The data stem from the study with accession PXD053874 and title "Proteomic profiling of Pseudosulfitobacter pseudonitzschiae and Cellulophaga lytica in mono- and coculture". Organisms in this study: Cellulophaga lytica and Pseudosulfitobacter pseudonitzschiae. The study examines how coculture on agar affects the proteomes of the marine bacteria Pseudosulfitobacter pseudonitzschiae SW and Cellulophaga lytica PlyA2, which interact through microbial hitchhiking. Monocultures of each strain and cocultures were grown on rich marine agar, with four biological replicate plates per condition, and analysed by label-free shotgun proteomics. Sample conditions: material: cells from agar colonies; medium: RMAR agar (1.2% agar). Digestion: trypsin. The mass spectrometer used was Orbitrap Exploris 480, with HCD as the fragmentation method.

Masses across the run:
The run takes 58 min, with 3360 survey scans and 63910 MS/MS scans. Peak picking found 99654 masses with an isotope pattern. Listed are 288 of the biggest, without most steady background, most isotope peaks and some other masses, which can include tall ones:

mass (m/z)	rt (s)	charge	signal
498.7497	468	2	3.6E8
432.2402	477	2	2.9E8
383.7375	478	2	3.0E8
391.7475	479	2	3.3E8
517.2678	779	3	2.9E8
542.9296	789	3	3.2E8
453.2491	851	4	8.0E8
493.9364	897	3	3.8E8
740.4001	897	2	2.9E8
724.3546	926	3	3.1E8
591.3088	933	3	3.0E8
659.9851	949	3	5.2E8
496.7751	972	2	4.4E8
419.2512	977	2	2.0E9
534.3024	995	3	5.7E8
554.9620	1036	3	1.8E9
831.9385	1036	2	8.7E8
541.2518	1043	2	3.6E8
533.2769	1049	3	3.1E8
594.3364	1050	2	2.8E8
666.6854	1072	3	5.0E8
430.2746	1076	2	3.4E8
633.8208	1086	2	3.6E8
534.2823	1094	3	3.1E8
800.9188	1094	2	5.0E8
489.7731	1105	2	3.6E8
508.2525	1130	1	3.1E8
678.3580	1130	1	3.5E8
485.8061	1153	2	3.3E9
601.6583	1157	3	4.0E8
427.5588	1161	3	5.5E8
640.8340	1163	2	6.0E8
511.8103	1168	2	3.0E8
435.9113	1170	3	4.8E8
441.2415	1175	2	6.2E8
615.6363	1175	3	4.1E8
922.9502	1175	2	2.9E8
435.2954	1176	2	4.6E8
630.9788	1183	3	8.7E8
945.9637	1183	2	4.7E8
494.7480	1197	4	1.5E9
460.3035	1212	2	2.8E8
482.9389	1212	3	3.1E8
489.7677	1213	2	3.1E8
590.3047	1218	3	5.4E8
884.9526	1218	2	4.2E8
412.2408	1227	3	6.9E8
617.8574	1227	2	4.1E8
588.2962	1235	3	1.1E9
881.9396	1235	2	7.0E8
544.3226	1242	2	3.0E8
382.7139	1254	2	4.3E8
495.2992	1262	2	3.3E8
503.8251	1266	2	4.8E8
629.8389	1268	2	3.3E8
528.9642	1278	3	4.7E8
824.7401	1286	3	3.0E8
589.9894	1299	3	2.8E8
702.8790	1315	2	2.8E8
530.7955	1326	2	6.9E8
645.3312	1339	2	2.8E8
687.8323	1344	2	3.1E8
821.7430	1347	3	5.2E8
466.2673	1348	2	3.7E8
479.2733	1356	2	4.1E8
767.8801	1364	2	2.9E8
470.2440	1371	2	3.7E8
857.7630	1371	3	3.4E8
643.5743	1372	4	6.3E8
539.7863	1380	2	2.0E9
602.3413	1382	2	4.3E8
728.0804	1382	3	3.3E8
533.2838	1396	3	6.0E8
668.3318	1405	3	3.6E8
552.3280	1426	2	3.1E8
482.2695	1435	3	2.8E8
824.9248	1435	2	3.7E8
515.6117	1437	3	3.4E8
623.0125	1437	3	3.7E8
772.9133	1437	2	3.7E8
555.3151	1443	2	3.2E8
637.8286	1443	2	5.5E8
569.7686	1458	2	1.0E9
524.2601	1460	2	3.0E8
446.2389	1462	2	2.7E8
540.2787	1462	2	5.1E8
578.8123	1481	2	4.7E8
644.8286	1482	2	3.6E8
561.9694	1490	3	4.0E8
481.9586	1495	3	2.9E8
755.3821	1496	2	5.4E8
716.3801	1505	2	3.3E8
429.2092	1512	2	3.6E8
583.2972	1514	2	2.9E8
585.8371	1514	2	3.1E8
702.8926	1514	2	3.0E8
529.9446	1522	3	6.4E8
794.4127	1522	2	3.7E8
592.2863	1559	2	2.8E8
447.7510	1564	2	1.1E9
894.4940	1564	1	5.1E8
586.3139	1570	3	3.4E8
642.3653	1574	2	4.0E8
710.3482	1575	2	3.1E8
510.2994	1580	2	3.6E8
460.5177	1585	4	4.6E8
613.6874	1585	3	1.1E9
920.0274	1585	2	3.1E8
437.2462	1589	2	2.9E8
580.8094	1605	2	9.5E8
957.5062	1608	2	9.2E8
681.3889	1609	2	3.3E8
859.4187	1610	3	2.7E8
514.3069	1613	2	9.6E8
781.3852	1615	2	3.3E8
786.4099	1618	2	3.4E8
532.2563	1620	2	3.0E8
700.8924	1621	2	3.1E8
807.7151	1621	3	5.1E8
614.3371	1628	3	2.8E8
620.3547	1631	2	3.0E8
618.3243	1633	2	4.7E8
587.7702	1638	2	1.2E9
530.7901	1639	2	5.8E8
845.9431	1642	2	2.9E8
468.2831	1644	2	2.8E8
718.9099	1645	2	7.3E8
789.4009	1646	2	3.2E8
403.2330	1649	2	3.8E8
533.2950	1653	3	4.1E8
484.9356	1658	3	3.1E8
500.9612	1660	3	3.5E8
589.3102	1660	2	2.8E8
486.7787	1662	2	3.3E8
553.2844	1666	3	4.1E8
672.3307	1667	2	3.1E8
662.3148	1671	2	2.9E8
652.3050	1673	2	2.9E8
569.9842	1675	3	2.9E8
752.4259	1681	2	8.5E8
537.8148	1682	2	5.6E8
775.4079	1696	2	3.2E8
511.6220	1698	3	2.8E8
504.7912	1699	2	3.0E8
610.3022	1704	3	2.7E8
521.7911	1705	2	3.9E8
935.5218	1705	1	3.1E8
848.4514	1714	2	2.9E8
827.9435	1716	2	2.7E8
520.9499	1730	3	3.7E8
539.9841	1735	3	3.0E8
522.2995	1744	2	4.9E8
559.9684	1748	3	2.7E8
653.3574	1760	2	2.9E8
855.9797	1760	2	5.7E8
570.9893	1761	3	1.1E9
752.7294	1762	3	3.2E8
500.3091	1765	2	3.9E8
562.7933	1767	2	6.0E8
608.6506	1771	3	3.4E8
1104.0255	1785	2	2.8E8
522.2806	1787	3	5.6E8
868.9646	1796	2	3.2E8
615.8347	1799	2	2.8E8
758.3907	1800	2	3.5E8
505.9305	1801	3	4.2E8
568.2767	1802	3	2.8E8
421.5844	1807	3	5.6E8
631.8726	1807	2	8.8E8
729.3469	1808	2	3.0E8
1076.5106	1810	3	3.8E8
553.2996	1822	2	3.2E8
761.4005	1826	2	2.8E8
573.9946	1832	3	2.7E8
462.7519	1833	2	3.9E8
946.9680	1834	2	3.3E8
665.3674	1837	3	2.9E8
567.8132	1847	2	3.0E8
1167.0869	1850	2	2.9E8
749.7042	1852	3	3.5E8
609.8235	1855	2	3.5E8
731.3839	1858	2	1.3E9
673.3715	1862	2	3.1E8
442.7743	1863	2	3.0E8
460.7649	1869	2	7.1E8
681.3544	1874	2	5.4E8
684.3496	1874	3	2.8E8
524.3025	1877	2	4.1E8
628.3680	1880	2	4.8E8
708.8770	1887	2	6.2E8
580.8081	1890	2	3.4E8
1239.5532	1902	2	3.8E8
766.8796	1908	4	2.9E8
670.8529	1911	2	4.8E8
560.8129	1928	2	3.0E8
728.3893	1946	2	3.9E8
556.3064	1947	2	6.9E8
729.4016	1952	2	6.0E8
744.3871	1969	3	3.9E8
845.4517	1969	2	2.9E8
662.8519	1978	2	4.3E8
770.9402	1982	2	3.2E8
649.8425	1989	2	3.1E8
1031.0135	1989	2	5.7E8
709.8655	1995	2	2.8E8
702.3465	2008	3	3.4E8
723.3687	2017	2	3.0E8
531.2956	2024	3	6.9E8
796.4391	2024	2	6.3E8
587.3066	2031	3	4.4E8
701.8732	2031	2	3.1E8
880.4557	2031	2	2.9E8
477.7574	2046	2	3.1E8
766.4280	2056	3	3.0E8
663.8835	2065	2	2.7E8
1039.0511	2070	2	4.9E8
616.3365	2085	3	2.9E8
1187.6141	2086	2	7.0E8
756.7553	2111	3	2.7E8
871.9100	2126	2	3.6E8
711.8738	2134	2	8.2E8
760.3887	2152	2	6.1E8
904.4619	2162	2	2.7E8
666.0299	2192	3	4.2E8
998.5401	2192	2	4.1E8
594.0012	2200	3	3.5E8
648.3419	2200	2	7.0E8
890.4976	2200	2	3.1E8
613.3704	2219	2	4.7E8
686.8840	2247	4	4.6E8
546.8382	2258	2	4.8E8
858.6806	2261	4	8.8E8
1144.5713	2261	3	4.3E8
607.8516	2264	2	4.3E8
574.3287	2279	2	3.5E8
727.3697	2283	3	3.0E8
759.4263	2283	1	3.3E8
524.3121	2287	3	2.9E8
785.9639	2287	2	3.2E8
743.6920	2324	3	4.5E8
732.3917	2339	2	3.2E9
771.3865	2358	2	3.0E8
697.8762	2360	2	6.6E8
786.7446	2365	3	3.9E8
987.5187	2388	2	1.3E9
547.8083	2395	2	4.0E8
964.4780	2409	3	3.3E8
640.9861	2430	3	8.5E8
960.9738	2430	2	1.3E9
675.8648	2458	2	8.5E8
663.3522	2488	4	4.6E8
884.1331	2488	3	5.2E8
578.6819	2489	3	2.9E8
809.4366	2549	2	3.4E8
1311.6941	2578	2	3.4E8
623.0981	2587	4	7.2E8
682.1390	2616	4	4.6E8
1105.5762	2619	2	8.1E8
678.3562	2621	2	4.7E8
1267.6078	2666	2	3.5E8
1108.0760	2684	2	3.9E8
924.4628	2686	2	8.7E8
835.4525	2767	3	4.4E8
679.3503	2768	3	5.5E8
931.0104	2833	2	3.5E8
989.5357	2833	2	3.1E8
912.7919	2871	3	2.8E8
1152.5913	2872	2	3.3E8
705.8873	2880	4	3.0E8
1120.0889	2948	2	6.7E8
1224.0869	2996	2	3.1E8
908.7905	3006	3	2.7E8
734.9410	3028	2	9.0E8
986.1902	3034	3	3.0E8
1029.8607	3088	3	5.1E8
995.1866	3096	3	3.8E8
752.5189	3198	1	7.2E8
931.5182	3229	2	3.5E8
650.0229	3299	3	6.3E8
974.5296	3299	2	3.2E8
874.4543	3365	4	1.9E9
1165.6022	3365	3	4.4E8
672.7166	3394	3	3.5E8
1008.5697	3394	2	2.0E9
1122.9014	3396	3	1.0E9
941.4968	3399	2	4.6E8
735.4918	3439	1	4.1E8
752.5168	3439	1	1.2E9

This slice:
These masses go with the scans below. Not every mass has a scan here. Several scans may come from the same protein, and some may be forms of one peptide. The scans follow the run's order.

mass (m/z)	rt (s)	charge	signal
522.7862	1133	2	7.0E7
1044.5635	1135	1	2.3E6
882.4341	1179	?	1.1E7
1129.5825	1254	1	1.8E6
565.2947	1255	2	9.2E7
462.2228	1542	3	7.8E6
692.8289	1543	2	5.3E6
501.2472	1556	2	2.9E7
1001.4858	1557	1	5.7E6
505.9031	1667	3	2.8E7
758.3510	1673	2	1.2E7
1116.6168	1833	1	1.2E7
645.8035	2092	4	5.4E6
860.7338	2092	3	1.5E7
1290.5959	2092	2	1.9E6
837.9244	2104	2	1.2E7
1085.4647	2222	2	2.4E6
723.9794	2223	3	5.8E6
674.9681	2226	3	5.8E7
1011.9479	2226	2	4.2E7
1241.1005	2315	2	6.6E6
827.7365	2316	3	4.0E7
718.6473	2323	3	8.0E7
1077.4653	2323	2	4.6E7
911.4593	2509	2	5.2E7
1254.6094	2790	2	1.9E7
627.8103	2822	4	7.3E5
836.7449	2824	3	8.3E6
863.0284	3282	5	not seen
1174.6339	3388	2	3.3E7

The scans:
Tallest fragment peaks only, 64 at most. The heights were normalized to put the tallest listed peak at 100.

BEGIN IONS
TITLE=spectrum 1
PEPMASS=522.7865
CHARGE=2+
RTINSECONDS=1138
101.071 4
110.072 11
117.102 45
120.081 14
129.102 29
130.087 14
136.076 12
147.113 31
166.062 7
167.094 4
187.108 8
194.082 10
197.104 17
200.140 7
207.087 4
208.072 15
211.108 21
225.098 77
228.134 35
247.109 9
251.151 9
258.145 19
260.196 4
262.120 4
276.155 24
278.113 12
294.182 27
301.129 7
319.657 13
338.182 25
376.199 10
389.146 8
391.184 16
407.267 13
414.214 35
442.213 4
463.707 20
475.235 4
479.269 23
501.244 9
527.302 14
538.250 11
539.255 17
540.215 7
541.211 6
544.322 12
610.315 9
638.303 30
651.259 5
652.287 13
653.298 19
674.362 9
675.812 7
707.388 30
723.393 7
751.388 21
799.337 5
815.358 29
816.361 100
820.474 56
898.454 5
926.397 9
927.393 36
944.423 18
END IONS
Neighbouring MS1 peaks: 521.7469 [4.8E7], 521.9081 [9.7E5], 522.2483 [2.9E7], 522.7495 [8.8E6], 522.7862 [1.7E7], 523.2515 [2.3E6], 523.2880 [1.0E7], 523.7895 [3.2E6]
Rank 1: SHLYHLFK
ID confidence: very high
Protein: Na(+)-translocating NADH-quinone reductase subunit F (nqrF, F0RB60)
What each peak is: y1 = 147.113, y2 = 294.182, y3 = 407.267, y4 = 544.322, y5 = 707.388, y6 = 820.474, y7++ = 479.269, b2 = 225.098, b3 = 338.182, b4 = 501.244, b5 = 638.303, b5++ = 319.657, b6 = 751.388, b6++ = 376.199, b7 = 898.454, y1-H2O = 129.102, y1-NH3 = 130.087, y4-NH3 = 527.302, b2-H2O = 207.087, a2 = 197.104, a6 = 723.393, int. HL = 251.151, int. YH = 301.129, int. HLY = 414.214, imm H = 110.072, imm F = 120.081, imm Y = 136.076

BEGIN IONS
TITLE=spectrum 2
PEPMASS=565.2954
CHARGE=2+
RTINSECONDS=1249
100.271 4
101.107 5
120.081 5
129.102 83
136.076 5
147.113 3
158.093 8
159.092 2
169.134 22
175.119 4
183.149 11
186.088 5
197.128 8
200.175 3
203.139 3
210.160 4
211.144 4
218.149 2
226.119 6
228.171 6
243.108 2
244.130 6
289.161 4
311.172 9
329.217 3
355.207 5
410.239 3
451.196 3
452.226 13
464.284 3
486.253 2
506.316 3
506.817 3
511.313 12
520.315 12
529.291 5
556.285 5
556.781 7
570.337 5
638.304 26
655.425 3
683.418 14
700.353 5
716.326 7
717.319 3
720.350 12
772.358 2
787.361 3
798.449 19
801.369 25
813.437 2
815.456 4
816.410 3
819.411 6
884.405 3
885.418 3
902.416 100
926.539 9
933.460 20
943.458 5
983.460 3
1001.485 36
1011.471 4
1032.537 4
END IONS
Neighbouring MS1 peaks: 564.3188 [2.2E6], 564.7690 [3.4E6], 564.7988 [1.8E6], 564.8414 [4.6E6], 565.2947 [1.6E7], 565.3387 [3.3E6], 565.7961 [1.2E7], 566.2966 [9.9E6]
Rank 1: KVTYWYGGR
ID confidence: very high
Protein: Na(+)-translocating NADH-quinone reductase subunit F (nqrF, F0RB60)
What each peak is: y1 = 175.119, y3 = 289.161, y4 = 452.226, y5 = 638.304, y6 = 801.369, y7 = 902.416, y8 = 1001.485, b2 = 228.171, b3 = 329.217, y1-NH3 = 158.093, y7-H2O = 884.405, b2-H2O = 210.160, b2-NH3 = 211.144, a1 = 101.107, a2 = 200.175, parent-H2O++ = 556.285, parent-NH3++ = 556.781, int. TYW = 451.196, imm Y = 136.076, imm W = 159.092
Probably co-isolated: RIQTAIDKLA (2+, m/z 564.84): y2 = 203.139, b5 = 570.337, b6 = 683.418, b7 = 798.449, b8 = 926.539

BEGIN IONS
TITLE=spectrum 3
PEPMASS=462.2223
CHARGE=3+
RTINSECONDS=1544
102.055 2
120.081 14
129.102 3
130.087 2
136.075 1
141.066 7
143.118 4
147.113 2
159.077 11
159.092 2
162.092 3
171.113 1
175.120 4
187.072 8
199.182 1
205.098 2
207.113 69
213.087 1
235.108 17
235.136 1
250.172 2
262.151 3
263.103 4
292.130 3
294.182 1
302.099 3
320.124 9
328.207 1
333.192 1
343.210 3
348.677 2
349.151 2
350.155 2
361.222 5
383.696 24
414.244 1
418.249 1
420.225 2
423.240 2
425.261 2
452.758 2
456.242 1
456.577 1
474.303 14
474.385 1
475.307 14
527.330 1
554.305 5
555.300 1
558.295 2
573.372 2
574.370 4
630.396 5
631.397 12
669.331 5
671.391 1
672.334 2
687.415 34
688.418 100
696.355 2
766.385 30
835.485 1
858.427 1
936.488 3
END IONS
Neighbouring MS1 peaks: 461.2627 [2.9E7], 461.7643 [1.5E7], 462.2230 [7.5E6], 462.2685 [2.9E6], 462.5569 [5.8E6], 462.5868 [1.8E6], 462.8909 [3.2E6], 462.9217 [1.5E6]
Rank 1: GEDFGIPDEHIR
ID confidence: very high
Protein: Na(+)-translocating NADH-quinone reductase subunit F (nqrF, F0RB60)
What each peak is: y1 = 175.120, y3 = 425.261, y4 = 554.305, y5 = 669.331, y6 = 766.385, y6++ = 383.696, y8 = 936.488, b2 = 187.072, b3 = 302.099, a2 = 159.077, int. DFG = 320.124, imm E = 102.055, imm F = 120.081

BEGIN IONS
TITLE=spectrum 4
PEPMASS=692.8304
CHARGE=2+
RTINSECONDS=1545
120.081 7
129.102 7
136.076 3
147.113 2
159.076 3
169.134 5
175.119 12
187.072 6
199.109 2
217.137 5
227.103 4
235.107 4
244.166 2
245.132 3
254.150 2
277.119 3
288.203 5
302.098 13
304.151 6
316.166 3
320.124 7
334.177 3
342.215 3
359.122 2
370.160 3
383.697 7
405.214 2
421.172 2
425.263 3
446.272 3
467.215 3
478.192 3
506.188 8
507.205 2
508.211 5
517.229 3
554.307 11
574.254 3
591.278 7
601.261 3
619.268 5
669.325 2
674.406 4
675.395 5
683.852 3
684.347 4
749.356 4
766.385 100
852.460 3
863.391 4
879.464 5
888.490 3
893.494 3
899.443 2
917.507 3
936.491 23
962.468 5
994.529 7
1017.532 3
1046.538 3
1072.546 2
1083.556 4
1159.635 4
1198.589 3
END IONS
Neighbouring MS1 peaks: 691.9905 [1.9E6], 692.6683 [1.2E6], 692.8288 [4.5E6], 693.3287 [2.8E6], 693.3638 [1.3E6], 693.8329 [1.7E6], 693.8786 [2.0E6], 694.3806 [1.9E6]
The same neutral mass as scan 3, at another charge and at about the same time. Recurring here: that scan's b3, y1, y3, y4, y5, y6, y6++ and y8.
Rank 1: GEDFGIPDEHIR
ID confidence: very high
Protein: Na(+)-translocating NADH-quinone reductase subunit F (nqrF, F0RB60)
What each peak is: y1 = 175.119, y2 = 288.203, y3 = 425.263, y4 = 554.307, y5 = 669.325, y6 = 766.385, y6++ = 383.697, y7 = 879.464, y8 = 936.491, y9 = 1083.556, y10 = 1198.589, b2 = 187.072, b3 = 302.098, b5 = 506.188, b6 = 619.268, y6-NH3 = 749.356, y10-NH3++ = 591.278, b6-H2O = 601.261, a2 = 159.076, a5 = 478.192, int. DFG = 320.124, imm F = 120.081

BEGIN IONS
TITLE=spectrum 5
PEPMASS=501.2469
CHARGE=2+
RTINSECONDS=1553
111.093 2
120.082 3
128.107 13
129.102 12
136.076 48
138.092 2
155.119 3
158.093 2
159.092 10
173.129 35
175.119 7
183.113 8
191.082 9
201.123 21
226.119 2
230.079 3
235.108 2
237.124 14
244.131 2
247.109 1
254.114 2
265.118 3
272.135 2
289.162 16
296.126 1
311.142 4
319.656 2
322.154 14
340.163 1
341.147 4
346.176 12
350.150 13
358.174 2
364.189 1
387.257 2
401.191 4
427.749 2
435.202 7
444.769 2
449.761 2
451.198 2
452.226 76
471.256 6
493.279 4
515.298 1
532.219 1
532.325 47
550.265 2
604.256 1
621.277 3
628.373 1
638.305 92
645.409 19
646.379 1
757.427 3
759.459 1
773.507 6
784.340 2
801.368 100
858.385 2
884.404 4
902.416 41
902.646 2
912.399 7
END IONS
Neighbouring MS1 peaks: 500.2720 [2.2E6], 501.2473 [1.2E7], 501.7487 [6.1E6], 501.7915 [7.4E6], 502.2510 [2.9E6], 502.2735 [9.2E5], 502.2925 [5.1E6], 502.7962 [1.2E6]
Against scan 2, this peptide measures about 128.10 Da lighter. The peaks in common include scan 2's y1, y3, y4, y5, y6 and y7. Shifted by that mass: scan 2's b3 to 201.123 (b2 here).
Rank 1: VTYWYGGR
ID confidence: very high
Protein: Na(+)-translocating NADH-quinone reductase subunit F (nqrF, F0RB60)
What each peak is: y1 = 175.119, y3 = 289.162, y4 = 452.226, y5 = 638.305, y5++ = 319.656, y6 = 801.368, y6++ = 401.191, y7 = 902.416, b2 = 201.123, b3 = 364.189, b4 = 550.265, y1-NH3 = 158.093, y3-NH3 = 272.135, y4-NH3 = 435.202, y5-NH3 = 621.277, y5-NH3++ = 311.142, y6-NH3 = 784.340, y7-H2O = 884.404, b2-H2O = 183.113, b3-H2O = 346.176, a2 = 173.129, int. TY-CO = 237.124, int. TY-H2O = 247.109, int. TY = 265.118, int. YW-CO = 322.154, int. YW = 350.150, int. TYW = 451.198, imm Y = 136.076, imm W = 159.092
Probably co-isolated: NDKLPLFR (2+, m/z 501.79): b2 = 230.079, b3 = 358.174, b4 = 471.256, y4 = 532.325, y5 = 645.409, y6 = 773.507

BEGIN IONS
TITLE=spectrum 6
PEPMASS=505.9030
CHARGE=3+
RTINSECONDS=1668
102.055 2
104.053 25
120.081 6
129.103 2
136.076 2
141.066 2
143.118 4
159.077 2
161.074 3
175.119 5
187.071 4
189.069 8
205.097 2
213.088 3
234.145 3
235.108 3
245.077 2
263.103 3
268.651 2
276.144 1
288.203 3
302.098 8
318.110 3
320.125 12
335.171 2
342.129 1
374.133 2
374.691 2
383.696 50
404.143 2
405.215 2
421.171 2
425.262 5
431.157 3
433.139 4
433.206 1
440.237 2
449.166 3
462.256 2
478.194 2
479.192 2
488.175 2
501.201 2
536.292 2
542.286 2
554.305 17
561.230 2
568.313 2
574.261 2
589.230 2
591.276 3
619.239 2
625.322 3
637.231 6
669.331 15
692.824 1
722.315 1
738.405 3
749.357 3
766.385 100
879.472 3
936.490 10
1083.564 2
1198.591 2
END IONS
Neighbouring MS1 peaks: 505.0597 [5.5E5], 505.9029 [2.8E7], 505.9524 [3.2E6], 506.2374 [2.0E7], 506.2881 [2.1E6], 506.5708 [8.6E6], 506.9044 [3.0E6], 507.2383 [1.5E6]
Compared with scan 4, the neutral mass is about 131.04 Da heavier. Shared peaks include scan 4's y4, y5, y6, y6++, y7, y8, y9 and y10. Moved by the same mass: that scan's b2 to 318.110 (b3 here), b3 to 433.139 (b4 here), b5 to 637.231 (b6 here).
Rank 1: MGEDFGIPDEHIR
ID confidence: very high
Protein: Na(+)-translocating NADH-quinone reductase subunit F (nqrF, F0RB60)
What each peak is: y1 = 175.119, y2 = 288.203, y3 = 425.262, y4 = 554.305, y5 = 669.331, y5++ = 335.171, y6 = 766.385, y6++ = 383.696, y7 = 879.472, y7++ = 440.237, y8 = 936.490, y9 = 1083.564, y9++ = 542.286, y10 = 1198.591, y12++ = 692.824, b2 = 189.069, b3 = 318.110, b4 = 433.139, b6 = 637.231, y4-H2O = 536.292, y4-H2O++ = 268.651, y6-NH3 = 749.357, y6-H2O++ = 374.691, a2 = 161.074, int. GE-CO = 159.077, int. GE = 187.071, int. FG = 205.097, int. PD = 213.088, int. DF-CO = 235.108, int. ED = 245.077, int. DF = 263.103, int. GED = 302.098, int. DFG = 320.125, int. PDE = 342.129, int. DFGI = 433.206, int. GEDF = 449.166, int. PDEH = 479.192, imm E = 102.055, imm M = 104.053, imm F = 120.081

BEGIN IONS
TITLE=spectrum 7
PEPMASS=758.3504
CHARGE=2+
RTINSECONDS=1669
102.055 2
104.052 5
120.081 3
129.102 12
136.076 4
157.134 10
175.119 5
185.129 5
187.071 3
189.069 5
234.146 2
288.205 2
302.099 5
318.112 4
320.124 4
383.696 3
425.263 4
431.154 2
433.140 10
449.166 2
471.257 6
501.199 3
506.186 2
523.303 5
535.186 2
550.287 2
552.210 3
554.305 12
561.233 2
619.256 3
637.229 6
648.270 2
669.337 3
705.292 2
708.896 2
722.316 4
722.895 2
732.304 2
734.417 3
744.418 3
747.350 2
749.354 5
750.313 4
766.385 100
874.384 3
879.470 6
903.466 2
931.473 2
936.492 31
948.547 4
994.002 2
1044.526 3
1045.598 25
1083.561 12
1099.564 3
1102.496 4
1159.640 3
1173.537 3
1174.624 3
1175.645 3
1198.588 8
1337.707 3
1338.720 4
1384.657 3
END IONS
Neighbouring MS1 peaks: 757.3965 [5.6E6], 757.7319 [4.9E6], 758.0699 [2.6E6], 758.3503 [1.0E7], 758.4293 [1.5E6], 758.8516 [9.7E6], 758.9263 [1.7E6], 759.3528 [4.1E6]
Same neutral mass as scan 6, at another charge and at about the same time. The peaks in common include scan 6's y4, y5, y6, y6++, y7, y8, y9 and y10.
Rank 1: MGEDFGIPDEHIR
ID confidence: very high
Protein: Na(+)-translocating NADH-quinone reductase subunit F (nqrF, F0RB60)
What each peak is: y1 = 175.119, y2 = 288.205, y3 = 425.263, y4 = 554.305, y5 = 669.337, y6 = 766.385, y6++ = 383.696, y7 = 879.470, y8 = 936.492, y9 = 1083.561, y10 = 1198.588, y12 = 1384.657, b2 = 189.069, b3 = 318.112, b4 = 433.140, b6 = 637.229, b7 = 750.313, b7-H2O = 732.304, a7 = 722.316, int. GE = 187.071, int. GED = 302.099, int. DFG = 320.124, int. GEDF = 449.166, imm E = 102.055, imm M = 104.052, imm F = 120.081

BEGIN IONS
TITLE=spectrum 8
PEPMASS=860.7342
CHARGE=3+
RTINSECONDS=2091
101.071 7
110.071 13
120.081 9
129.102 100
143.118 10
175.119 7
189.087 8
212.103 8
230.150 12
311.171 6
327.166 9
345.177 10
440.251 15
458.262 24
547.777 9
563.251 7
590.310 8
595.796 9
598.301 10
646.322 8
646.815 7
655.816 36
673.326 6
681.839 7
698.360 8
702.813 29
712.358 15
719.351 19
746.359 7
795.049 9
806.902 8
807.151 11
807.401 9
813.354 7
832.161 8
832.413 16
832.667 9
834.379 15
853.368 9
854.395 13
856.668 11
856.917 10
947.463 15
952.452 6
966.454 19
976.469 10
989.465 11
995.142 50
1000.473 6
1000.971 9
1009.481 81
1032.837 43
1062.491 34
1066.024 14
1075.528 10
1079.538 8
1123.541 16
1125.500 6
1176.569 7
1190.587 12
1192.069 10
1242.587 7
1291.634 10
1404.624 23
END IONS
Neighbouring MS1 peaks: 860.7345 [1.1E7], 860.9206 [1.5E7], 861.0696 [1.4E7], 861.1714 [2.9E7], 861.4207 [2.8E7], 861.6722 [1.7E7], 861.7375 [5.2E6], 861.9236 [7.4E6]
Rank 1: AVQKMGEDFGIPDEHIRFDDFGG
ID confidence: low
Protein: Na(+)-translocating NADH-quinone reductase subunit F (nqrF, F0RB60), if the peptide is right
What each peak is: y7 = 813.354, y12 = 1404.624, y12++ = 702.813, b11 = 1176.569, b6-NH3 = 598.301, a2 = 143.118, imm Q = 101.071, imm H = 110.071, imm F = 120.081
Probably co-isolated: DTKLGAEELTHDIPNVSEEATKDLDENGMIR (4+, m/z 860.92): y1 = 175.119, b3 = 345.177, b4 = 458.262, y5 = 590.310, y6 = 719.351, y7 = 834.379, y8 = 947.463, y9 = 1062.491, y10 = 1190.587, y11 = 1291.634

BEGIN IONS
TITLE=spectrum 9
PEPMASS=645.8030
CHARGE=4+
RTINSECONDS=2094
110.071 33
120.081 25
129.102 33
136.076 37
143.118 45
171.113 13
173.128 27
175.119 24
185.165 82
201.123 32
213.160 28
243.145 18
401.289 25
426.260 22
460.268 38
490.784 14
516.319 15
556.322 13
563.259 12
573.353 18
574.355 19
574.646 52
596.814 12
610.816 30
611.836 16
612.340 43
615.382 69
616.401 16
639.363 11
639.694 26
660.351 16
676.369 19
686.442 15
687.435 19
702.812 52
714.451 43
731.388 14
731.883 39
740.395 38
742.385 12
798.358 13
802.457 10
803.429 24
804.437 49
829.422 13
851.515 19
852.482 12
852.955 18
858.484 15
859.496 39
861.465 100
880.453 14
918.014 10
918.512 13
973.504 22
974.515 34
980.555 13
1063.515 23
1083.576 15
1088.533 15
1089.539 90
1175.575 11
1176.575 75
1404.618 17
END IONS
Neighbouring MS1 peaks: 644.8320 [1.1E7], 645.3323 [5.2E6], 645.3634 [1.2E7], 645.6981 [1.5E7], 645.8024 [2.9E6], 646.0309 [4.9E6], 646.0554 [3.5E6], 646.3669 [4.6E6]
Rank 1: AVQKMGEDFGIPDEHIRFDDFGG
ID confidence: low
Protein: Na(+)-translocating NADH-quinone reductase subunit F (nqrF, F0RB60), if the peptide is right
What each peak is: y9 = 1063.515, y12 = 1404.618, y12++ = 702.812, b2 = 171.113, b11 = 1176.575, a2 = 143.118, imm H = 110.071, imm F = 120.081
Probably co-isolated: LSDDGDLIWVR (2+, m/z 644.83): y1 = 175.119, b2 = 201.123, y3 = 460.268, y4 = 573.353, y5 = 686.442, y7 = 858.484, y9 = 1088.533, y10 = 1175.575

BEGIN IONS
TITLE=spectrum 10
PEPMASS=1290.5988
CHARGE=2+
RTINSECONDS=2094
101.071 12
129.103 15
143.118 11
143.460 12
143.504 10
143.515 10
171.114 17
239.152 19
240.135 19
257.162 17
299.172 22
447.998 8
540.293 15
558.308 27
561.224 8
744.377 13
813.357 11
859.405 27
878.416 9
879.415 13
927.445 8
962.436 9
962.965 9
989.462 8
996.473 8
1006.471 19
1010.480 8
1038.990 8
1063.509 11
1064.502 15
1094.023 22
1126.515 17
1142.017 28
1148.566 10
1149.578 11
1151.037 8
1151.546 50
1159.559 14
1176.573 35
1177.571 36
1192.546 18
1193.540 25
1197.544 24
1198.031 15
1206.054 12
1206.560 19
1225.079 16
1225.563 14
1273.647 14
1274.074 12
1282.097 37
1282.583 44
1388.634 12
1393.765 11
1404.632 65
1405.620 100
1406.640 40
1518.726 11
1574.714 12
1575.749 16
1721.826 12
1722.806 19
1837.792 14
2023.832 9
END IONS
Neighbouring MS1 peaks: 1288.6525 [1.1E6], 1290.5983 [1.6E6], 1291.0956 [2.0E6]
Rank 1: AVQKMGEDFGIPDEHIRFDDFGG
ID confidence: very high
Protein: Na(+)-translocating NADH-quinone reductase subunit F (nqrF, F0RB60)
What each peak is: y7 = 813.357, y10 = 1192.546, y12 = 1404.632, y14 = 1574.714, y15 = 1721.826, b2 = 171.114, b3 = 299.172, b5 = 558.308, b7 = 744.377, b8 = 859.405, b9 = 1006.471, b10 = 1063.509, b11 = 1176.573, b12 = 1273.647, b13 = 1388.634, b20++ = 1151.037, b5-H2O = 540.293, b9-NH3 = 989.462, b11-NH3 = 1159.559, b20-H2O++ = 1142.017, a2 = 143.118, parent-NH3++ = 1282.097, imm Q = 101.071, b11 13C = 1177.571, y10 13C = 1193.540

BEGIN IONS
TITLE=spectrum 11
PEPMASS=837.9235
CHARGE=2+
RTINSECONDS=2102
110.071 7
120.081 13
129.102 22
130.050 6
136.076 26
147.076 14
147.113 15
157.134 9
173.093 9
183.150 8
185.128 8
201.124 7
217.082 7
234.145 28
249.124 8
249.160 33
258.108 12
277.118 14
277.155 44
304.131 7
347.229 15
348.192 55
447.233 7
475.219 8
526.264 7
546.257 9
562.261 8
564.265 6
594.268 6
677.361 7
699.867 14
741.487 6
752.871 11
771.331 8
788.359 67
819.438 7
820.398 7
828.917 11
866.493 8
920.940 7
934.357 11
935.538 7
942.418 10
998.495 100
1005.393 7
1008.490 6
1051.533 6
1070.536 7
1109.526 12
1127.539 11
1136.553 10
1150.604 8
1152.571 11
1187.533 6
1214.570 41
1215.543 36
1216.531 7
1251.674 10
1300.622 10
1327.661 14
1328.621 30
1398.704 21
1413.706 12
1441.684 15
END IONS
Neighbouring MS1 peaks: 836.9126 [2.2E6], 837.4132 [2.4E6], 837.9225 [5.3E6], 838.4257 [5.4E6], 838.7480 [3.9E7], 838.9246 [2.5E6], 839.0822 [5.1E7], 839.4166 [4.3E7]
Rank 1: YLALSEPLPEDNWK
ID confidence: very high
Protein: Na(+)-translocating NADH-quinone reductase subunit F (nqrF, F0RB60)
What each peak is: y1 = 147.113, y3 = 447.233, y4 = 562.261, y6 = 788.359, y8 = 998.495, y9 = 1127.539, y10 = 1214.570, y11 = 1327.661, y12 = 1398.704, b2 = 277.155, b3 = 348.192, y1-H2O = 129.102, y6-NH3 = 771.331, y9-H2O = 1109.526, a2 = 249.160, parent-H2O++ = 828.917, int. LA-CO = 157.134, int. LA = 185.128, int. LS = 201.124, int. SE = 217.082, imm Y = 136.076

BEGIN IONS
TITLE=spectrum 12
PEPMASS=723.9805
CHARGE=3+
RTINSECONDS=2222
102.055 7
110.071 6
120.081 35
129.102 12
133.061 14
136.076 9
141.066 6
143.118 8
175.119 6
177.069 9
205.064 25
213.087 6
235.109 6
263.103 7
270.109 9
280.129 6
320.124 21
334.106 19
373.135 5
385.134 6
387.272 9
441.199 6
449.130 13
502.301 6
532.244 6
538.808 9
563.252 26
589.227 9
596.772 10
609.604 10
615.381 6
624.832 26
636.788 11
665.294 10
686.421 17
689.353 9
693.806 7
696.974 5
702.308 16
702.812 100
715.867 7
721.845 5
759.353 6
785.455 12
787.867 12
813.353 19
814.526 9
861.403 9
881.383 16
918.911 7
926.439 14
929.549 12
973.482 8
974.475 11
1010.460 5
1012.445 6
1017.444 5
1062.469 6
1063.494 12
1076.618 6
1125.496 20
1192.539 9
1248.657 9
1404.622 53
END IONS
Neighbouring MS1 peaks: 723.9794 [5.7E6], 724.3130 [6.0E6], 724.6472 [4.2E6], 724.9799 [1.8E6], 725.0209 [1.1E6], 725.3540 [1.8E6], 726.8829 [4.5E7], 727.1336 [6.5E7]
Relative to scan 10, the neutral mass is about 410.26 Da lighter. Recurring here: scan 10's y7, y10 and y12. Shifted by that mass: scan 10's b7 to 334.106 (b3 here), b8 to 449.130 (b4 here).
Rank 1: M(ox)GEDFGIPDEHIRFDDFGG
ID confidence: very high
Protein: Na(+)-translocating NADH-quinone reductase subunit F (nqrF, F0RB60)
What each peak is: y2 = 133.061, y3 = 280.129, y7 = 813.353, y8 = 926.439, y9 = 1063.494, y10 = 1192.539, y10++ = 596.772, y12 = 1404.622, y12++ = 702.812, y13++ = 759.353, y14++ = 787.867, y15++ = 861.403, y16++ = 918.911, b2 = 205.064, b3 = 334.106, b4 = 449.130, y12-H2O++ = 693.806, b2-CH4SO = 141.066, b3-CH4SO = 270.109, b4-CH4SO = 385.134, b6-CH4SO = 589.227, b7-CH4SO = 702.308, a2 = 177.069, int. PD = 213.087, int. DF-CO = 235.109, int. DF = 263.103, int. DFG = 320.124, imm E = 102.055, imm H = 110.071, imm F = 120.081

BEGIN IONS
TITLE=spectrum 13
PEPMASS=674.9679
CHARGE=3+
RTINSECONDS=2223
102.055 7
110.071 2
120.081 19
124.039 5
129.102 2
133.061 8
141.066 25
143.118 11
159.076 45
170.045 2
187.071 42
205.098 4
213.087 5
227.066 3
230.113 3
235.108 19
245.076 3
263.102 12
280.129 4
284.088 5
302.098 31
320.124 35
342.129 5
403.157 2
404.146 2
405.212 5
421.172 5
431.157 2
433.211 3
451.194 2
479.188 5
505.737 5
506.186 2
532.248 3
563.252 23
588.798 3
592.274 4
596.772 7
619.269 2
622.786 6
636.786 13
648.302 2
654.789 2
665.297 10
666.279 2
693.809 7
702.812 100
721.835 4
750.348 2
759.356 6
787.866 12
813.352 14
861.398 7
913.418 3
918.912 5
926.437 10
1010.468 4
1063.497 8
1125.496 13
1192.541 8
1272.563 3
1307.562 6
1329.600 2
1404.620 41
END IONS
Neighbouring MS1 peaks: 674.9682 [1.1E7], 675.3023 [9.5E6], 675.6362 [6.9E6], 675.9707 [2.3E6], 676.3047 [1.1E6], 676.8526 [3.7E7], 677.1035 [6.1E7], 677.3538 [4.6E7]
Against scan 10, the neutral mass is about 557.30 Da lighter. Recurring here: scan 10's y7, y10 and y12. Shifted by that mass: that scan's b7 to 187.071 (b2 here), b8 to 302.098 (b3 here), b11 to 619.269 (b6 here).
Rank 1: GEDFGIPDEHIRFDDFGG
ID confidence: very high
Protein: Na(+)-translocating NADH-quinone reductase subunit F (nqrF, F0RB60)
What each peak is: y2 = 133.061, y3 = 280.129, y7 = 813.352, y8 = 926.437, y9 = 1063.497, y9++ = 532.248, y10 = 1192.541, y10++ = 596.772, y11 = 1307.562, y12 = 1404.620, y12++ = 702.812, y13++ = 759.356, y14++ = 787.866, y15++ = 861.398, y16++ = 918.912, b2 = 187.071, b3 = 302.098, b5 = 506.186, b6 = 619.269, y12-H2O++ = 693.809, y13-H2O++ = 750.348, b3-H2O = 284.088, b4-H2O = 431.157, a2 = 159.076, int. FG = 205.098, int. PD = 213.087, int. ED-H2O = 227.066, int. DF-CO = 235.108, int. ED = 245.076, int. DF = 263.102, int. DFG = 320.124, int. PDE = 342.129, int. DFGI = 433.211, int. PDEH = 479.188, int. PDEHI = 592.274, imm E = 102.055, imm H = 110.071, imm F = 120.081

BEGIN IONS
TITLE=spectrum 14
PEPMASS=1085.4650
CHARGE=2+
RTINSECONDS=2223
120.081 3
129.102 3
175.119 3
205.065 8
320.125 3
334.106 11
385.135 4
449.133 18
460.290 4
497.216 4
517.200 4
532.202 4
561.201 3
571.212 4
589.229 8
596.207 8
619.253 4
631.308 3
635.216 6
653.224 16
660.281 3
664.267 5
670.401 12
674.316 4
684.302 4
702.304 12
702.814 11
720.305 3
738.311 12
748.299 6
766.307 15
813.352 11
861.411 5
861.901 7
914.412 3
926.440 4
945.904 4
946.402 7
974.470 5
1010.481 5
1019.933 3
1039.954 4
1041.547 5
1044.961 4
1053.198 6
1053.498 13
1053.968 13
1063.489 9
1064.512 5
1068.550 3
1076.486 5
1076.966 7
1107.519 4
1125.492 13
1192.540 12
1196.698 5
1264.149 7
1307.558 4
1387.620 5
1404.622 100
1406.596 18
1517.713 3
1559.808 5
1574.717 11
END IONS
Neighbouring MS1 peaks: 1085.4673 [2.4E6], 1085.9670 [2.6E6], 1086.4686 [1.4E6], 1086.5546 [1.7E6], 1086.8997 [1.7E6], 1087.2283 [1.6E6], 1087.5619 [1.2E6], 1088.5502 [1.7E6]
The same neutral mass as scan 12, at another charge and at about the same time. Shared peaks include that scan's b4, y7, y8, y9, y10, y12, y12++ and y15++.
Rank 1: M(ox)GEDFGIPDEHIRFDDFGG
ID confidence: very high
Protein: Na(+)-translocating NADH-quinone reductase subunit F (nqrF, F0RB60)
What each peak is: y7 = 813.352, y8 = 926.440, y9 = 1063.489, y10 = 1192.540, y11 = 1307.558, y12 = 1404.622, y12++ = 702.814, y13 = 1517.713, y14 = 1574.717, y15++ = 861.411, b2 = 205.065, b3 = 334.106, b4 = 449.133, b5 = 596.207, b6 = 653.224, b7 = 766.307, b16++ = 945.904, b4-CH4SO = 385.135, b5-CH4SO = 532.202, b6-CH4SO = 589.229, b6-H2O = 635.216, b7-H2O = 748.299, a7 = 738.311, parent-NH3++ = 1076.966, int. DFG = 320.125, imm F = 120.081, b16++ 13C = 946.402

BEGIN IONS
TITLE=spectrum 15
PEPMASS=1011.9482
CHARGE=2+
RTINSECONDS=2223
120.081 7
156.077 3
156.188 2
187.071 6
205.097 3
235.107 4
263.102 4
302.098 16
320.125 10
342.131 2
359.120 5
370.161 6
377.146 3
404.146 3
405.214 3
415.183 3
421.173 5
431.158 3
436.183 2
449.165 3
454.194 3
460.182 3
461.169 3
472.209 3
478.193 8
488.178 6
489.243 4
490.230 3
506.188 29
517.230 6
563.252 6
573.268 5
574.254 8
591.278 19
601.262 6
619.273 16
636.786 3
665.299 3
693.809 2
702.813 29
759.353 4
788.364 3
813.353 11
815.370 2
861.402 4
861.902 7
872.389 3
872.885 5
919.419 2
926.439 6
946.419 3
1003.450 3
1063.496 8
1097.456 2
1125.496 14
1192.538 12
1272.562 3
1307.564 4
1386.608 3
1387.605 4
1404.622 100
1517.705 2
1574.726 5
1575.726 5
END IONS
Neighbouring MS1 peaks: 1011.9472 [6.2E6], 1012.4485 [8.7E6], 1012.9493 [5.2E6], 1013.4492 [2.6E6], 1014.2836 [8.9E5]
The same neutral mass as scan 13, in a different charge state and at about the same time. The peaks in common include scan 13's y8, y9, y10, y11, y12, y12++, y13++ and y15++.
Rank 1: GEDFGIPDEHIRFDDFGG
ID confidence: very high
Protein: Na(+)-translocating NADH-quinone reductase subunit F (nqrF, F0RB60)
What each peak is: y7 = 813.353, y8 = 926.439, y9 = 1063.496, y10 = 1192.538, y11 = 1307.564, y12 = 1404.622, y12++ = 702.813, y13 = 1517.705, y13++ = 759.353, y14 = 1574.726, y15++ = 861.402, b2 = 187.071, b3 = 302.098, b4 = 449.165, b5 = 506.188, b6 = 619.273, b10 = 1097.456, b15++ = 872.389, y4-H2O = 377.146, y12-H2O = 1386.608, y12-H2O++ = 693.809, b4-H2O = 431.158, b5-H2O = 488.178, b6-H2O = 601.262, a4 = 421.173, a5 = 478.193, a6 = 591.278, int. FG = 205.097, int. DF-CO = 235.107, int. DF = 263.102, int. DFG = 320.125, int. PDE = 342.131, imm F = 120.081, y15++ 13C = 861.902, b15++ 13C = 872.885, y12-H2O 13C = 1387.605, y14 13C = 1575.726

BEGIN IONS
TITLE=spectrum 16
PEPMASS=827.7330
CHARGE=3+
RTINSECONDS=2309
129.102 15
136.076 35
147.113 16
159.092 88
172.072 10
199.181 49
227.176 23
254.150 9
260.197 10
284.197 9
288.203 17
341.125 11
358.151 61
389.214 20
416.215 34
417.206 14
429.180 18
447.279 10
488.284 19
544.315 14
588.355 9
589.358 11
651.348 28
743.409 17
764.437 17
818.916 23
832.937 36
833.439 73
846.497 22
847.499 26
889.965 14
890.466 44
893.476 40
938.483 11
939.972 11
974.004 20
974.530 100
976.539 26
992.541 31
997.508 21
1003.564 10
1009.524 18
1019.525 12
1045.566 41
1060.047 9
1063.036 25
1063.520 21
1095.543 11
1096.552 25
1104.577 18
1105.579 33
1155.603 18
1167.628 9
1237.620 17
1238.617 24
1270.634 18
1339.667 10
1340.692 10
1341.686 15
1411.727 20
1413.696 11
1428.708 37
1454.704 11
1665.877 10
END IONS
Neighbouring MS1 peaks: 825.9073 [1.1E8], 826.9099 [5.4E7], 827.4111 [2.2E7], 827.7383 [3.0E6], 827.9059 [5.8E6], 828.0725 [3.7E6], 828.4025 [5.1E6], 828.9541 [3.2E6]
Rank 1: NGWMDVNPGVASSYIFAQKPGDK
ID confidence: very high
Protein: Na(+)-translocating NADH-quinone reductase subunit F (nqrF, F0RB60)
What each peak is: y1 = 147.113, y4 = 416.215, y5 = 544.315, y7 = 743.409, y8 = 890.466, y9 = 1003.564, y12 = 1340.692, y13 = 1411.727, y16++ = 832.937, y17++ = 889.965, b2 = 172.072, b3 = 358.151, y1-H2O = 129.102, b3-NH3 = 341.125, int. PGV = 254.150, imm Y = 136.076, imm W = 159.092, y12 13C = 1341.686

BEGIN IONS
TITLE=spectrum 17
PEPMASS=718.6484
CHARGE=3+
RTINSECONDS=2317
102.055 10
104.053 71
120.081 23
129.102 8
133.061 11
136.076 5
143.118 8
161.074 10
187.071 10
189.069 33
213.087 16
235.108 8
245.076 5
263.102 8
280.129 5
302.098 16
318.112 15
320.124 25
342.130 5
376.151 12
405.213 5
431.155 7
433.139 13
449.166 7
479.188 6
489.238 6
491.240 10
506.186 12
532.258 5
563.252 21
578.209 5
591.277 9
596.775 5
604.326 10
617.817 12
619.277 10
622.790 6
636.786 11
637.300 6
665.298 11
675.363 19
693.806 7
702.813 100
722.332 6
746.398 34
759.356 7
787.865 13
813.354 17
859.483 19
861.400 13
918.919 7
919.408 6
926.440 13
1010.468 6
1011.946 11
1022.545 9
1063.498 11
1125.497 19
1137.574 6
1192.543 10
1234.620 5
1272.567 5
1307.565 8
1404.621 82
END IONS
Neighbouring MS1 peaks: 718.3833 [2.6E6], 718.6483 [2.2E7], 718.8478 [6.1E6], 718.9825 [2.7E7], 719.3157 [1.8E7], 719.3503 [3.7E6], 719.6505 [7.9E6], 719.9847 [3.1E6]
Relative to scan 14, the neutral mass is about 15.99 Da lighter. Shared peaks include that scan's y7, y8, y9, y10, y11, y12, y12++ and y15++. Shifted by that mass: that scan's b2 to 189.069, b3 to 318.112, b4 to 433.139.
Rank 1: MGEDFGIPDEHIRFDDFGG
ID confidence: very high
Protein: Na(+)-translocating NADH-quinone reductase subunit F (nqrF, F0RB60)
What each peak is: y2 = 133.061, y3 = 280.129, y7 = 813.354, y8 = 926.440, y9 = 1063.498, y9++ = 532.258, y10 = 1192.543, y10++ = 596.775, y11 = 1307.565, y12 = 1404.621, y12++ = 702.813, y13++ = 759.356, y14++ = 787.865, y15++ = 861.400, y16++ = 918.919, y18++ = 1011.946, b2 = 189.069, b3 = 318.112, b4 = 433.139, y12-H2O++ = 693.806, a2 = 161.074, int. GE = 187.071, int. PD = 213.087, int. DF-CO = 235.108, int. ED = 245.076, int. DF = 263.102, int. GED = 302.098, int. DFG = 320.124, int. PDE = 342.130, int. GEDF = 449.166, int. PDEH = 479.188, imm E = 102.055, imm M = 104.053, imm F = 120.081
Probably co-isolated: SDPDYLAALMANR (2+, m/z 718.85): y4 = 491.240, b5 = 578.209, y5 = 604.326, y6 = 675.363, y7 = 746.398, y8 = 859.483, y9 = 1022.545, y10 = 1137.574, y11 = 1234.620

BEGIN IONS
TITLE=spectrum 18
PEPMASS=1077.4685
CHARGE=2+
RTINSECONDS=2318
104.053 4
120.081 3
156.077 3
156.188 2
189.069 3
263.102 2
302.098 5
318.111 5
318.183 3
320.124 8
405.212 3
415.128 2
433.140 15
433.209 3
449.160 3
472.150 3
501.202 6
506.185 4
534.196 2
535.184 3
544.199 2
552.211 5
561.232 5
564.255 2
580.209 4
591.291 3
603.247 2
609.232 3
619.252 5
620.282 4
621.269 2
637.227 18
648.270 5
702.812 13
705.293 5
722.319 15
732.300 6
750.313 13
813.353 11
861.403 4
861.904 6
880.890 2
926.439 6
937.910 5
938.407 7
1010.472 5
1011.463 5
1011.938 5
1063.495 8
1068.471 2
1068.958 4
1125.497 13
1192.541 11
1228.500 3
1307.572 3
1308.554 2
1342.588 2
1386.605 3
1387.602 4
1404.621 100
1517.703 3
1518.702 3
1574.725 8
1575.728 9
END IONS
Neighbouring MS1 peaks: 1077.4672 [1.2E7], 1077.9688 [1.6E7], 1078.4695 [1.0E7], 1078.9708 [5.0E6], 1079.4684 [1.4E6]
Same neutral mass as scan 17, at another charge and at about the same time. Shared peaks include scan 17's y8, y9, y10, y11, y12, y12++, y15++ and y18++.
Rank 1: MGEDFGIPDEHIRFDDFGG
ID confidence: very high
Protein: Na(+)-translocating NADH-quinone reductase subunit F (nqrF, F0RB60)
What each peak is: y7 = 813.353, y8 = 926.439, y9 = 1063.495, y10 = 1192.541, y11 = 1307.572, y12 = 1404.621, y12++ = 702.812, y13 = 1517.703, y14 = 1574.725, y15++ = 861.403, y18++ = 1011.938, b2 = 189.069, b3 = 318.111, b4 = 433.140, b5 = 580.209, b6 = 637.227, b7 = 750.313, b11 = 1228.500, b16++ = 937.910, y12-H2O = 1386.605, y12-NH3 = 1387.602, b4-H2O = 415.128, b7-H2O = 732.300, a5 = 552.211, a6 = 609.232, a7 = 722.319, parent-H2O++ = 1068.471, parent-NH3++ = 1068.958, int. DF = 263.102, int. GED = 302.098, int. FGI = 318.183, int. DFG = 320.124, int. DFGI = 433.209, imm M = 104.053, imm F = 120.081, y15++ 13C = 861.904, b16++ 13C = 938.407, y13 13C = 1518.702, y14 13C = 1575.728

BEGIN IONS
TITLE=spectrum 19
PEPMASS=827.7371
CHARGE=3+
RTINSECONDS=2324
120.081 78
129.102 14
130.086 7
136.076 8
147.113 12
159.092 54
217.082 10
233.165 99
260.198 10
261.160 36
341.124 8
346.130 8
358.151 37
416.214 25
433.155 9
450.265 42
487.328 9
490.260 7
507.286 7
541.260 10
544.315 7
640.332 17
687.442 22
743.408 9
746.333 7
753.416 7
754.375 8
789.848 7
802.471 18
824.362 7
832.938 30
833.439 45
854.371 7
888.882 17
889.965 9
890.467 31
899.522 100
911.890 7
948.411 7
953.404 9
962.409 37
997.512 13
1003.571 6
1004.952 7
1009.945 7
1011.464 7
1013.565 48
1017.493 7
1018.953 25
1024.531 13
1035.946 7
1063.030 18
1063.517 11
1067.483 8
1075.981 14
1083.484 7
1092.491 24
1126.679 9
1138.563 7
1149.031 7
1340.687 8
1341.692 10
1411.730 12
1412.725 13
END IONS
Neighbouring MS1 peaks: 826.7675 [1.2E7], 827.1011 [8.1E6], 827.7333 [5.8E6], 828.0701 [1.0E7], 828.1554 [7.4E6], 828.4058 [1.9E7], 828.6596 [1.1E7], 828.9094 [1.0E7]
The same precursor as scan 16 and at about the same time. Shared peaks include scan 16's y5, y7, y8, y9, y12, y13, y16++ and y17++.
Rank 1: NGWMDVNPGVASSYIFAQKPGDK
ID confidence: very high
Protein: Na(+)-translocating NADH-quinone reductase subunit F (nqrF, F0RB60)
What each peak is: y1 = 147.113, y4 = 416.214, y5 = 544.315, y7 = 743.408, y8 = 890.467, y9 = 1003.571, y12 = 1340.687, y13 = 1411.730, y16++ = 832.938, y17++ = 889.965, b3 = 358.151, y1-H2O = 129.102, y1-NH3 = 130.086, b3-NH3 = 341.124, b9-H2O = 953.404, int. WMD = 433.155, imm F = 120.081, imm Y = 136.076, imm W = 159.092, y16++ 13C = 833.439, y12 13C = 1341.692, y13 13C = 1412.725
Probably co-isolated: LFTDESPDTHKDKDFMEFINPDSLQVIK (4+, m/z 828.16): y2 = 260.198, b2 = 261.160, y4 = 487.328, y6 = 687.442, y7 = 802.471, y8 = 899.522, y9 = 1013.565

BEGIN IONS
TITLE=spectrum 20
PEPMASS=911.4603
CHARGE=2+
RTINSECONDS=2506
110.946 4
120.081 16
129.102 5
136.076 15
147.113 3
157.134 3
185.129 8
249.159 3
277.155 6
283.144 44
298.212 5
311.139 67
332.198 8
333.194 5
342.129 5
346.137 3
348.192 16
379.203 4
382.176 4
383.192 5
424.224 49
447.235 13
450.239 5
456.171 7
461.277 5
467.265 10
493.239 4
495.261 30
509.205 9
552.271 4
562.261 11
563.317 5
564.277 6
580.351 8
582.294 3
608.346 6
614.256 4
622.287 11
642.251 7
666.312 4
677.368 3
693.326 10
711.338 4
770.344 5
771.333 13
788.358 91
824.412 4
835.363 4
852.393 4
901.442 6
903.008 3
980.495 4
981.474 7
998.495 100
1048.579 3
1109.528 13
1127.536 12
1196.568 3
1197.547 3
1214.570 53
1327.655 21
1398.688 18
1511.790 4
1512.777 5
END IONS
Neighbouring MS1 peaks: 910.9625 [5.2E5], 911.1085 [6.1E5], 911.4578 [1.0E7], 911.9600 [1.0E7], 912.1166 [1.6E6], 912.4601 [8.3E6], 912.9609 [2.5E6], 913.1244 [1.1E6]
Compared with scan 11, this peptide measures about 147.07 Da heavier. Shared peaks include scan 11's y3, y4, y6, y8, y9, y10, y11 and y12. Shifted by that mass: scan 11's b2 to 424.224 (b3 here), b3 to 495.261 (b4 here).
Rank 1: FYLALSEPLPEDNWK
ID confidence: very high
Protein: Na(+)-translocating NADH-quinone reductase subunit F (nqrF, F0RB60)
What each peak is: y1 = 147.113, y2 = 333.194, y3 = 447.235, y4 = 562.261, y6 = 788.358, y7 = 901.442, y8 = 998.495, y9 = 1127.536, y9++ = 564.277, y10 = 1214.570, y11 = 1327.655, y12 = 1398.688, b2 = 311.139, b3 = 424.224, b4 = 495.261, b5 = 608.346, b7 = 824.412, y1-H2O = 129.102, y6-H2O = 770.344, y6-NH3 = 771.333, y8-NH3 = 981.474, y9-H2O = 1109.528, y10-H2O = 1196.568, y10-NH3 = 1197.547, b6-H2O = 677.368, a2 = 283.144, a4 = 467.265, a5 = 580.351, int. LA-CO = 157.134, int. LA = 185.129, int. YL-CO = 249.159, int. YL = 277.155, int. LAL = 298.212, int. PED = 342.129, int. YLA = 348.192, int. PEDN = 456.171, int. YLAL = 461.277, int. PLPED = 552.271, int. PEDNW = 642.251, int. PLPEDN = 666.312, imm F = 120.081, imm Y = 136.076

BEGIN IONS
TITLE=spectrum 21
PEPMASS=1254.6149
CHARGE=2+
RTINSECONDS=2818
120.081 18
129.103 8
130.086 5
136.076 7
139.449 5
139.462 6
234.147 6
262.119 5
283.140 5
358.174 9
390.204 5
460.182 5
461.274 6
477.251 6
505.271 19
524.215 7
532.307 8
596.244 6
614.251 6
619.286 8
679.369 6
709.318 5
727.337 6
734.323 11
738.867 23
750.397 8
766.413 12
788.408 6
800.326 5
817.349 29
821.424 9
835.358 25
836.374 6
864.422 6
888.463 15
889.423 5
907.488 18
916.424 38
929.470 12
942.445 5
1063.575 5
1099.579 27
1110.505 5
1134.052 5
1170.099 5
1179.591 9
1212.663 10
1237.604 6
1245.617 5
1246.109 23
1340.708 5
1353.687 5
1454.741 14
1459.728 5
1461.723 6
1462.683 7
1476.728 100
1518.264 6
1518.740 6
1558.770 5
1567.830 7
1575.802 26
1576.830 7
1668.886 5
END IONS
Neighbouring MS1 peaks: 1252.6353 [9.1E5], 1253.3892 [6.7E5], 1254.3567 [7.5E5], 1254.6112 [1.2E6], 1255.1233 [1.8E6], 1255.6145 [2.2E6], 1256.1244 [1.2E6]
Rank 1: ELFYLDHFYELEKEFPNFK
ID confidence: low
Protein: Na(+)-translocating NADH-quinone reductase subunit F (nqrF, F0RB60), if the peptide is right
What each peak is: y4 = 505.271, b3 = 390.204, b13++ = 864.422, y1-H2O = 129.103, y1-NH3 = 130.086, parent-H2O++ = 1245.617, parent-NH3++ = 1246.109, imm F = 120.081, imm Y = 136.076
Probably co-isolated: GIGPQMEQTLNQIGIYSFAQVSK (2+, m/z 1255.14): y4 = 461.274, y5 = 532.307, y7 = 766.413, y8 = 929.470, y10 = 1099.579, y11 = 1212.663, y15 = 1668.886

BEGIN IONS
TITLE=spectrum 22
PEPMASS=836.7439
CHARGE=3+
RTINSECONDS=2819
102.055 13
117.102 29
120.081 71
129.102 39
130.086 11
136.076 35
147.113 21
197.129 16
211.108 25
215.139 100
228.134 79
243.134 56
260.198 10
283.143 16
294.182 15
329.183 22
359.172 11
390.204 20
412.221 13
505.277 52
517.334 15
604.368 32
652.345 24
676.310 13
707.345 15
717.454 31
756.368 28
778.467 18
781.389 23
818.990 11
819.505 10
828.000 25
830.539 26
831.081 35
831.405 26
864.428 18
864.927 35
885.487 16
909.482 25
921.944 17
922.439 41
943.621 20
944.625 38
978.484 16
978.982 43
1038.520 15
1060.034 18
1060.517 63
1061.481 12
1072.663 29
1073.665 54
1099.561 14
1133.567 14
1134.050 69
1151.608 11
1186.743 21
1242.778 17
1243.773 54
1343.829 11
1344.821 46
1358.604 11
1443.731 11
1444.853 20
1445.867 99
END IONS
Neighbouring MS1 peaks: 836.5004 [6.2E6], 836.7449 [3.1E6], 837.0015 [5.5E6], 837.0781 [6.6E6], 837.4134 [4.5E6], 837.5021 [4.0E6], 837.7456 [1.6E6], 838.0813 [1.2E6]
Rank 1: ELFYLDHFYELEKEFPNFK
ID confidence: very high
Protein: Na(+)-translocating NADH-quinone reductase subunit F (nqrF, F0RB60)
What each peak is: y1 = 147.113, y2 = 294.182, y4 = 505.277, y5 = 652.345, y7 = 909.482, y8 = 1038.520, y9 = 1151.608, y11 = 1443.731, y14++ = 921.944, y15++ = 978.484, b2 = 243.134, b3 = 390.204, b6 = 781.389, b13++ = 864.428, y1-H2O = 129.102, y1-NH3 = 130.086, a1 = 102.055, a2 = 215.139, int. FPN = 359.172, imm F = 120.081, imm Y = 136.076, b13++ 13C = 864.927

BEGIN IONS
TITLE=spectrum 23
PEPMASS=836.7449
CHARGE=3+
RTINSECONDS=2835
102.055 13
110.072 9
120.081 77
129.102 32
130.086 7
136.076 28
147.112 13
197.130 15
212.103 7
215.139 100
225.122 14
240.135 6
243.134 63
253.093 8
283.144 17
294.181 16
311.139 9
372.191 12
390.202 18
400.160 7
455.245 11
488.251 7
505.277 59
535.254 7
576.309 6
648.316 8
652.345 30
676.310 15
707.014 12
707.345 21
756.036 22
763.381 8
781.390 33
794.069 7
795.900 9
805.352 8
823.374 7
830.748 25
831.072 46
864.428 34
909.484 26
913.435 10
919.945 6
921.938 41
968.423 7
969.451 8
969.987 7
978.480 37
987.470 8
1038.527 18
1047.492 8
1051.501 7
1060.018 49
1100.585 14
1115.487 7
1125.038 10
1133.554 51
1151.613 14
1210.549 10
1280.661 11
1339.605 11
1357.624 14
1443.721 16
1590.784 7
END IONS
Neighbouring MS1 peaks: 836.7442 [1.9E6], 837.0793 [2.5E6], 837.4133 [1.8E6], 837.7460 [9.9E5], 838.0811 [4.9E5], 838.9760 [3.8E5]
The same precursor as scan 22 and at about the same time. Recurring here: scan 22's y4, y5, y7, y8, y9, y11, y14++ and y15++.
Rank 1: ELFYLDHFYELEKEFPNFK
ID confidence: very high
Protein: Na(+)-translocating NADH-quinone reductase subunit F (nqrF, F0RB60)
What each peak is: y1 = 147.112, y2 = 294.181, y4 = 505.277, y5 = 652.345, y7 = 909.484, y7++ = 455.245, y8 = 1038.527, y9 = 1151.613, y9++ = 576.309, y10 = 1280.661, y11 = 1443.721, y12 = 1590.784, y12++ = 795.900, y14++ = 921.938, y15++ = 978.480, y16++ = 1060.018, y16+++ = 707.014, y17++ = 1133.554, y17+++ = 756.036, b2 = 243.134, b3 = 390.202, b13++ = 864.428, y1-H2O = 129.102, y1-NH3 = 130.086, y4-NH3 = 488.251, y16-NH3++ = 1051.501, y17-NH3++ = 1125.038, b2-H2O = 225.122, b3-H2O = 372.191, b4-H2O = 535.254, b8-H2O = 1047.492, b9-H2O = 1210.549, b10-H2O = 1339.605, b14-H2O++ = 919.945, a1 = 102.055, a2 = 215.139, parent-NH3+++ = 831.072, int. PN = 212.103, int. DH = 253.093, int. FY-CO = 283.144, int. FY = 311.139, int. DHF = 400.160, imm H = 110.072, imm F = 120.081, imm Y = 136.076, y16+++ 13C = 707.345

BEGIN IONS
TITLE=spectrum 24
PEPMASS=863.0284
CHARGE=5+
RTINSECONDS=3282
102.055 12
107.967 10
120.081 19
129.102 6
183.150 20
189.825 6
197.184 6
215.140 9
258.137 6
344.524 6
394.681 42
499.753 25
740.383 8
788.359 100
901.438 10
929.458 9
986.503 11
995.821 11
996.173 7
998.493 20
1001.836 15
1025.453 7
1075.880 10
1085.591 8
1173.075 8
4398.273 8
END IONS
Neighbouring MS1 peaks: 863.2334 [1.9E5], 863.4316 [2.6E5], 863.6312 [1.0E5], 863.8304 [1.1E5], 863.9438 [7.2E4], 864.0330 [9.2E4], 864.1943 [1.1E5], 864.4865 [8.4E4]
Against scan 20, the neutral mass is about 2489.20 Da heavier. Recurring here: that scan's y6, y7 and y8.
Rank 1: ELFYLDHFYELEKEFPNFKFYLALSEPLPEDNWK
ID confidence: low
Protein: Na(+)-translocating NADH-quinone reductase subunit F (nqrF, F0RB60), if the peptide is right
What each peak is: y6 = 788.359, y6++ = 394.681, y7 = 901.438, y8 = 998.493, y8++ = 499.753, y1-H2O = 129.102, a1 = 102.055, a2 = 215.140, imm F = 120.081

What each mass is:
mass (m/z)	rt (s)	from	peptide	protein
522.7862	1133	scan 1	SHLYHLFK	nqrF
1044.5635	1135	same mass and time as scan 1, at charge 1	SHLYHLFK	nqrF
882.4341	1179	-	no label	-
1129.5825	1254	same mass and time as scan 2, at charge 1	KVTYWYGGR	nqrF
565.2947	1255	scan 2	KVTYWYGGR	nqrF
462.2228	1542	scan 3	GEDFGIPDEHIR	nqrF
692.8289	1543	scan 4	GEDFGIPDEHIR	nqrF
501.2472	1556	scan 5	VTYWYGGR	nqrF
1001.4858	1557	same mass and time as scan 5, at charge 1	VTYWYGGR	nqrF
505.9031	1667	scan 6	MGEDFGIPDEHIR	nqrF
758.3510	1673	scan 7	MGEDFGIPDEHIR	nqrF
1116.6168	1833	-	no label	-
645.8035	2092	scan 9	AVQKMGEDFGIPDEHIRFDDFGG (uncertain)	nqrF, if the peptide is right
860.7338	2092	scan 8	AVQKMGEDFGIPDEHIRFDDFGG (uncertain)	nqrF, if the peptide is right
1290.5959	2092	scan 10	AVQKMGEDFGIPDEHIRFDDFGG	nqrF
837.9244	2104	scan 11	YLALSEPLPEDNWK	nqrF
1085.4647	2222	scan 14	M(ox)GEDFGIPDEHIRFDDFGG	nqrF
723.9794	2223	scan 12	M(ox)GEDFGIPDEHIRFDDFGG	nqrF
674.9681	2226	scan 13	GEDFGIPDEHIRFDDFGG	nqrF
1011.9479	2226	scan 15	GEDFGIPDEHIRFDDFGG	nqrF
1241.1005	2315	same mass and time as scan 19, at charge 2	NGWMDVNPGVASSYIFAQKPGDK	nqrF
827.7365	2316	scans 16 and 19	NGWMDVNPGVASSYIFAQKPGDK	nqrF
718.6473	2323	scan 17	MGEDFGIPDEHIRFDDFGG	nqrF
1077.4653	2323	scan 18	MGEDFGIPDEHIRFDDFGG	nqrF
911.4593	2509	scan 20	FYLALSEPLPEDNWK	nqrF
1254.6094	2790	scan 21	ELFYLDHFYELEKEFPNFK (uncertain)	nqrF, if the peptide is right
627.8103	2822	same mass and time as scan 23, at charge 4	ELFYLDHFYELEKEFPNFK	nqrF
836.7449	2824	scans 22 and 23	ELFYLDHFYELEKEFPNFK	nqrF
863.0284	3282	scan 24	ELFYLDHFYELEKEFPNFKFYLALSEPLPEDNWK (uncertain)	nqrF, if the peptide is right
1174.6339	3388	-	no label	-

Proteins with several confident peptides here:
- Scans 1, 2, 3, 4, 5, 6, 7, 10, 11, 12, 13, 14, 15, 16, 17, 18, 19, 20, 22 and 23: 12 peptides of Na(+)-translocating NADH-quinone reductase subunit F (nqrF, F0RB60). These scans cover residues 252-274, 307-314, 321-329, 333-366 and 413-435 of its 435 residues. Scans 8, 9, 21 and 24 may belong here too.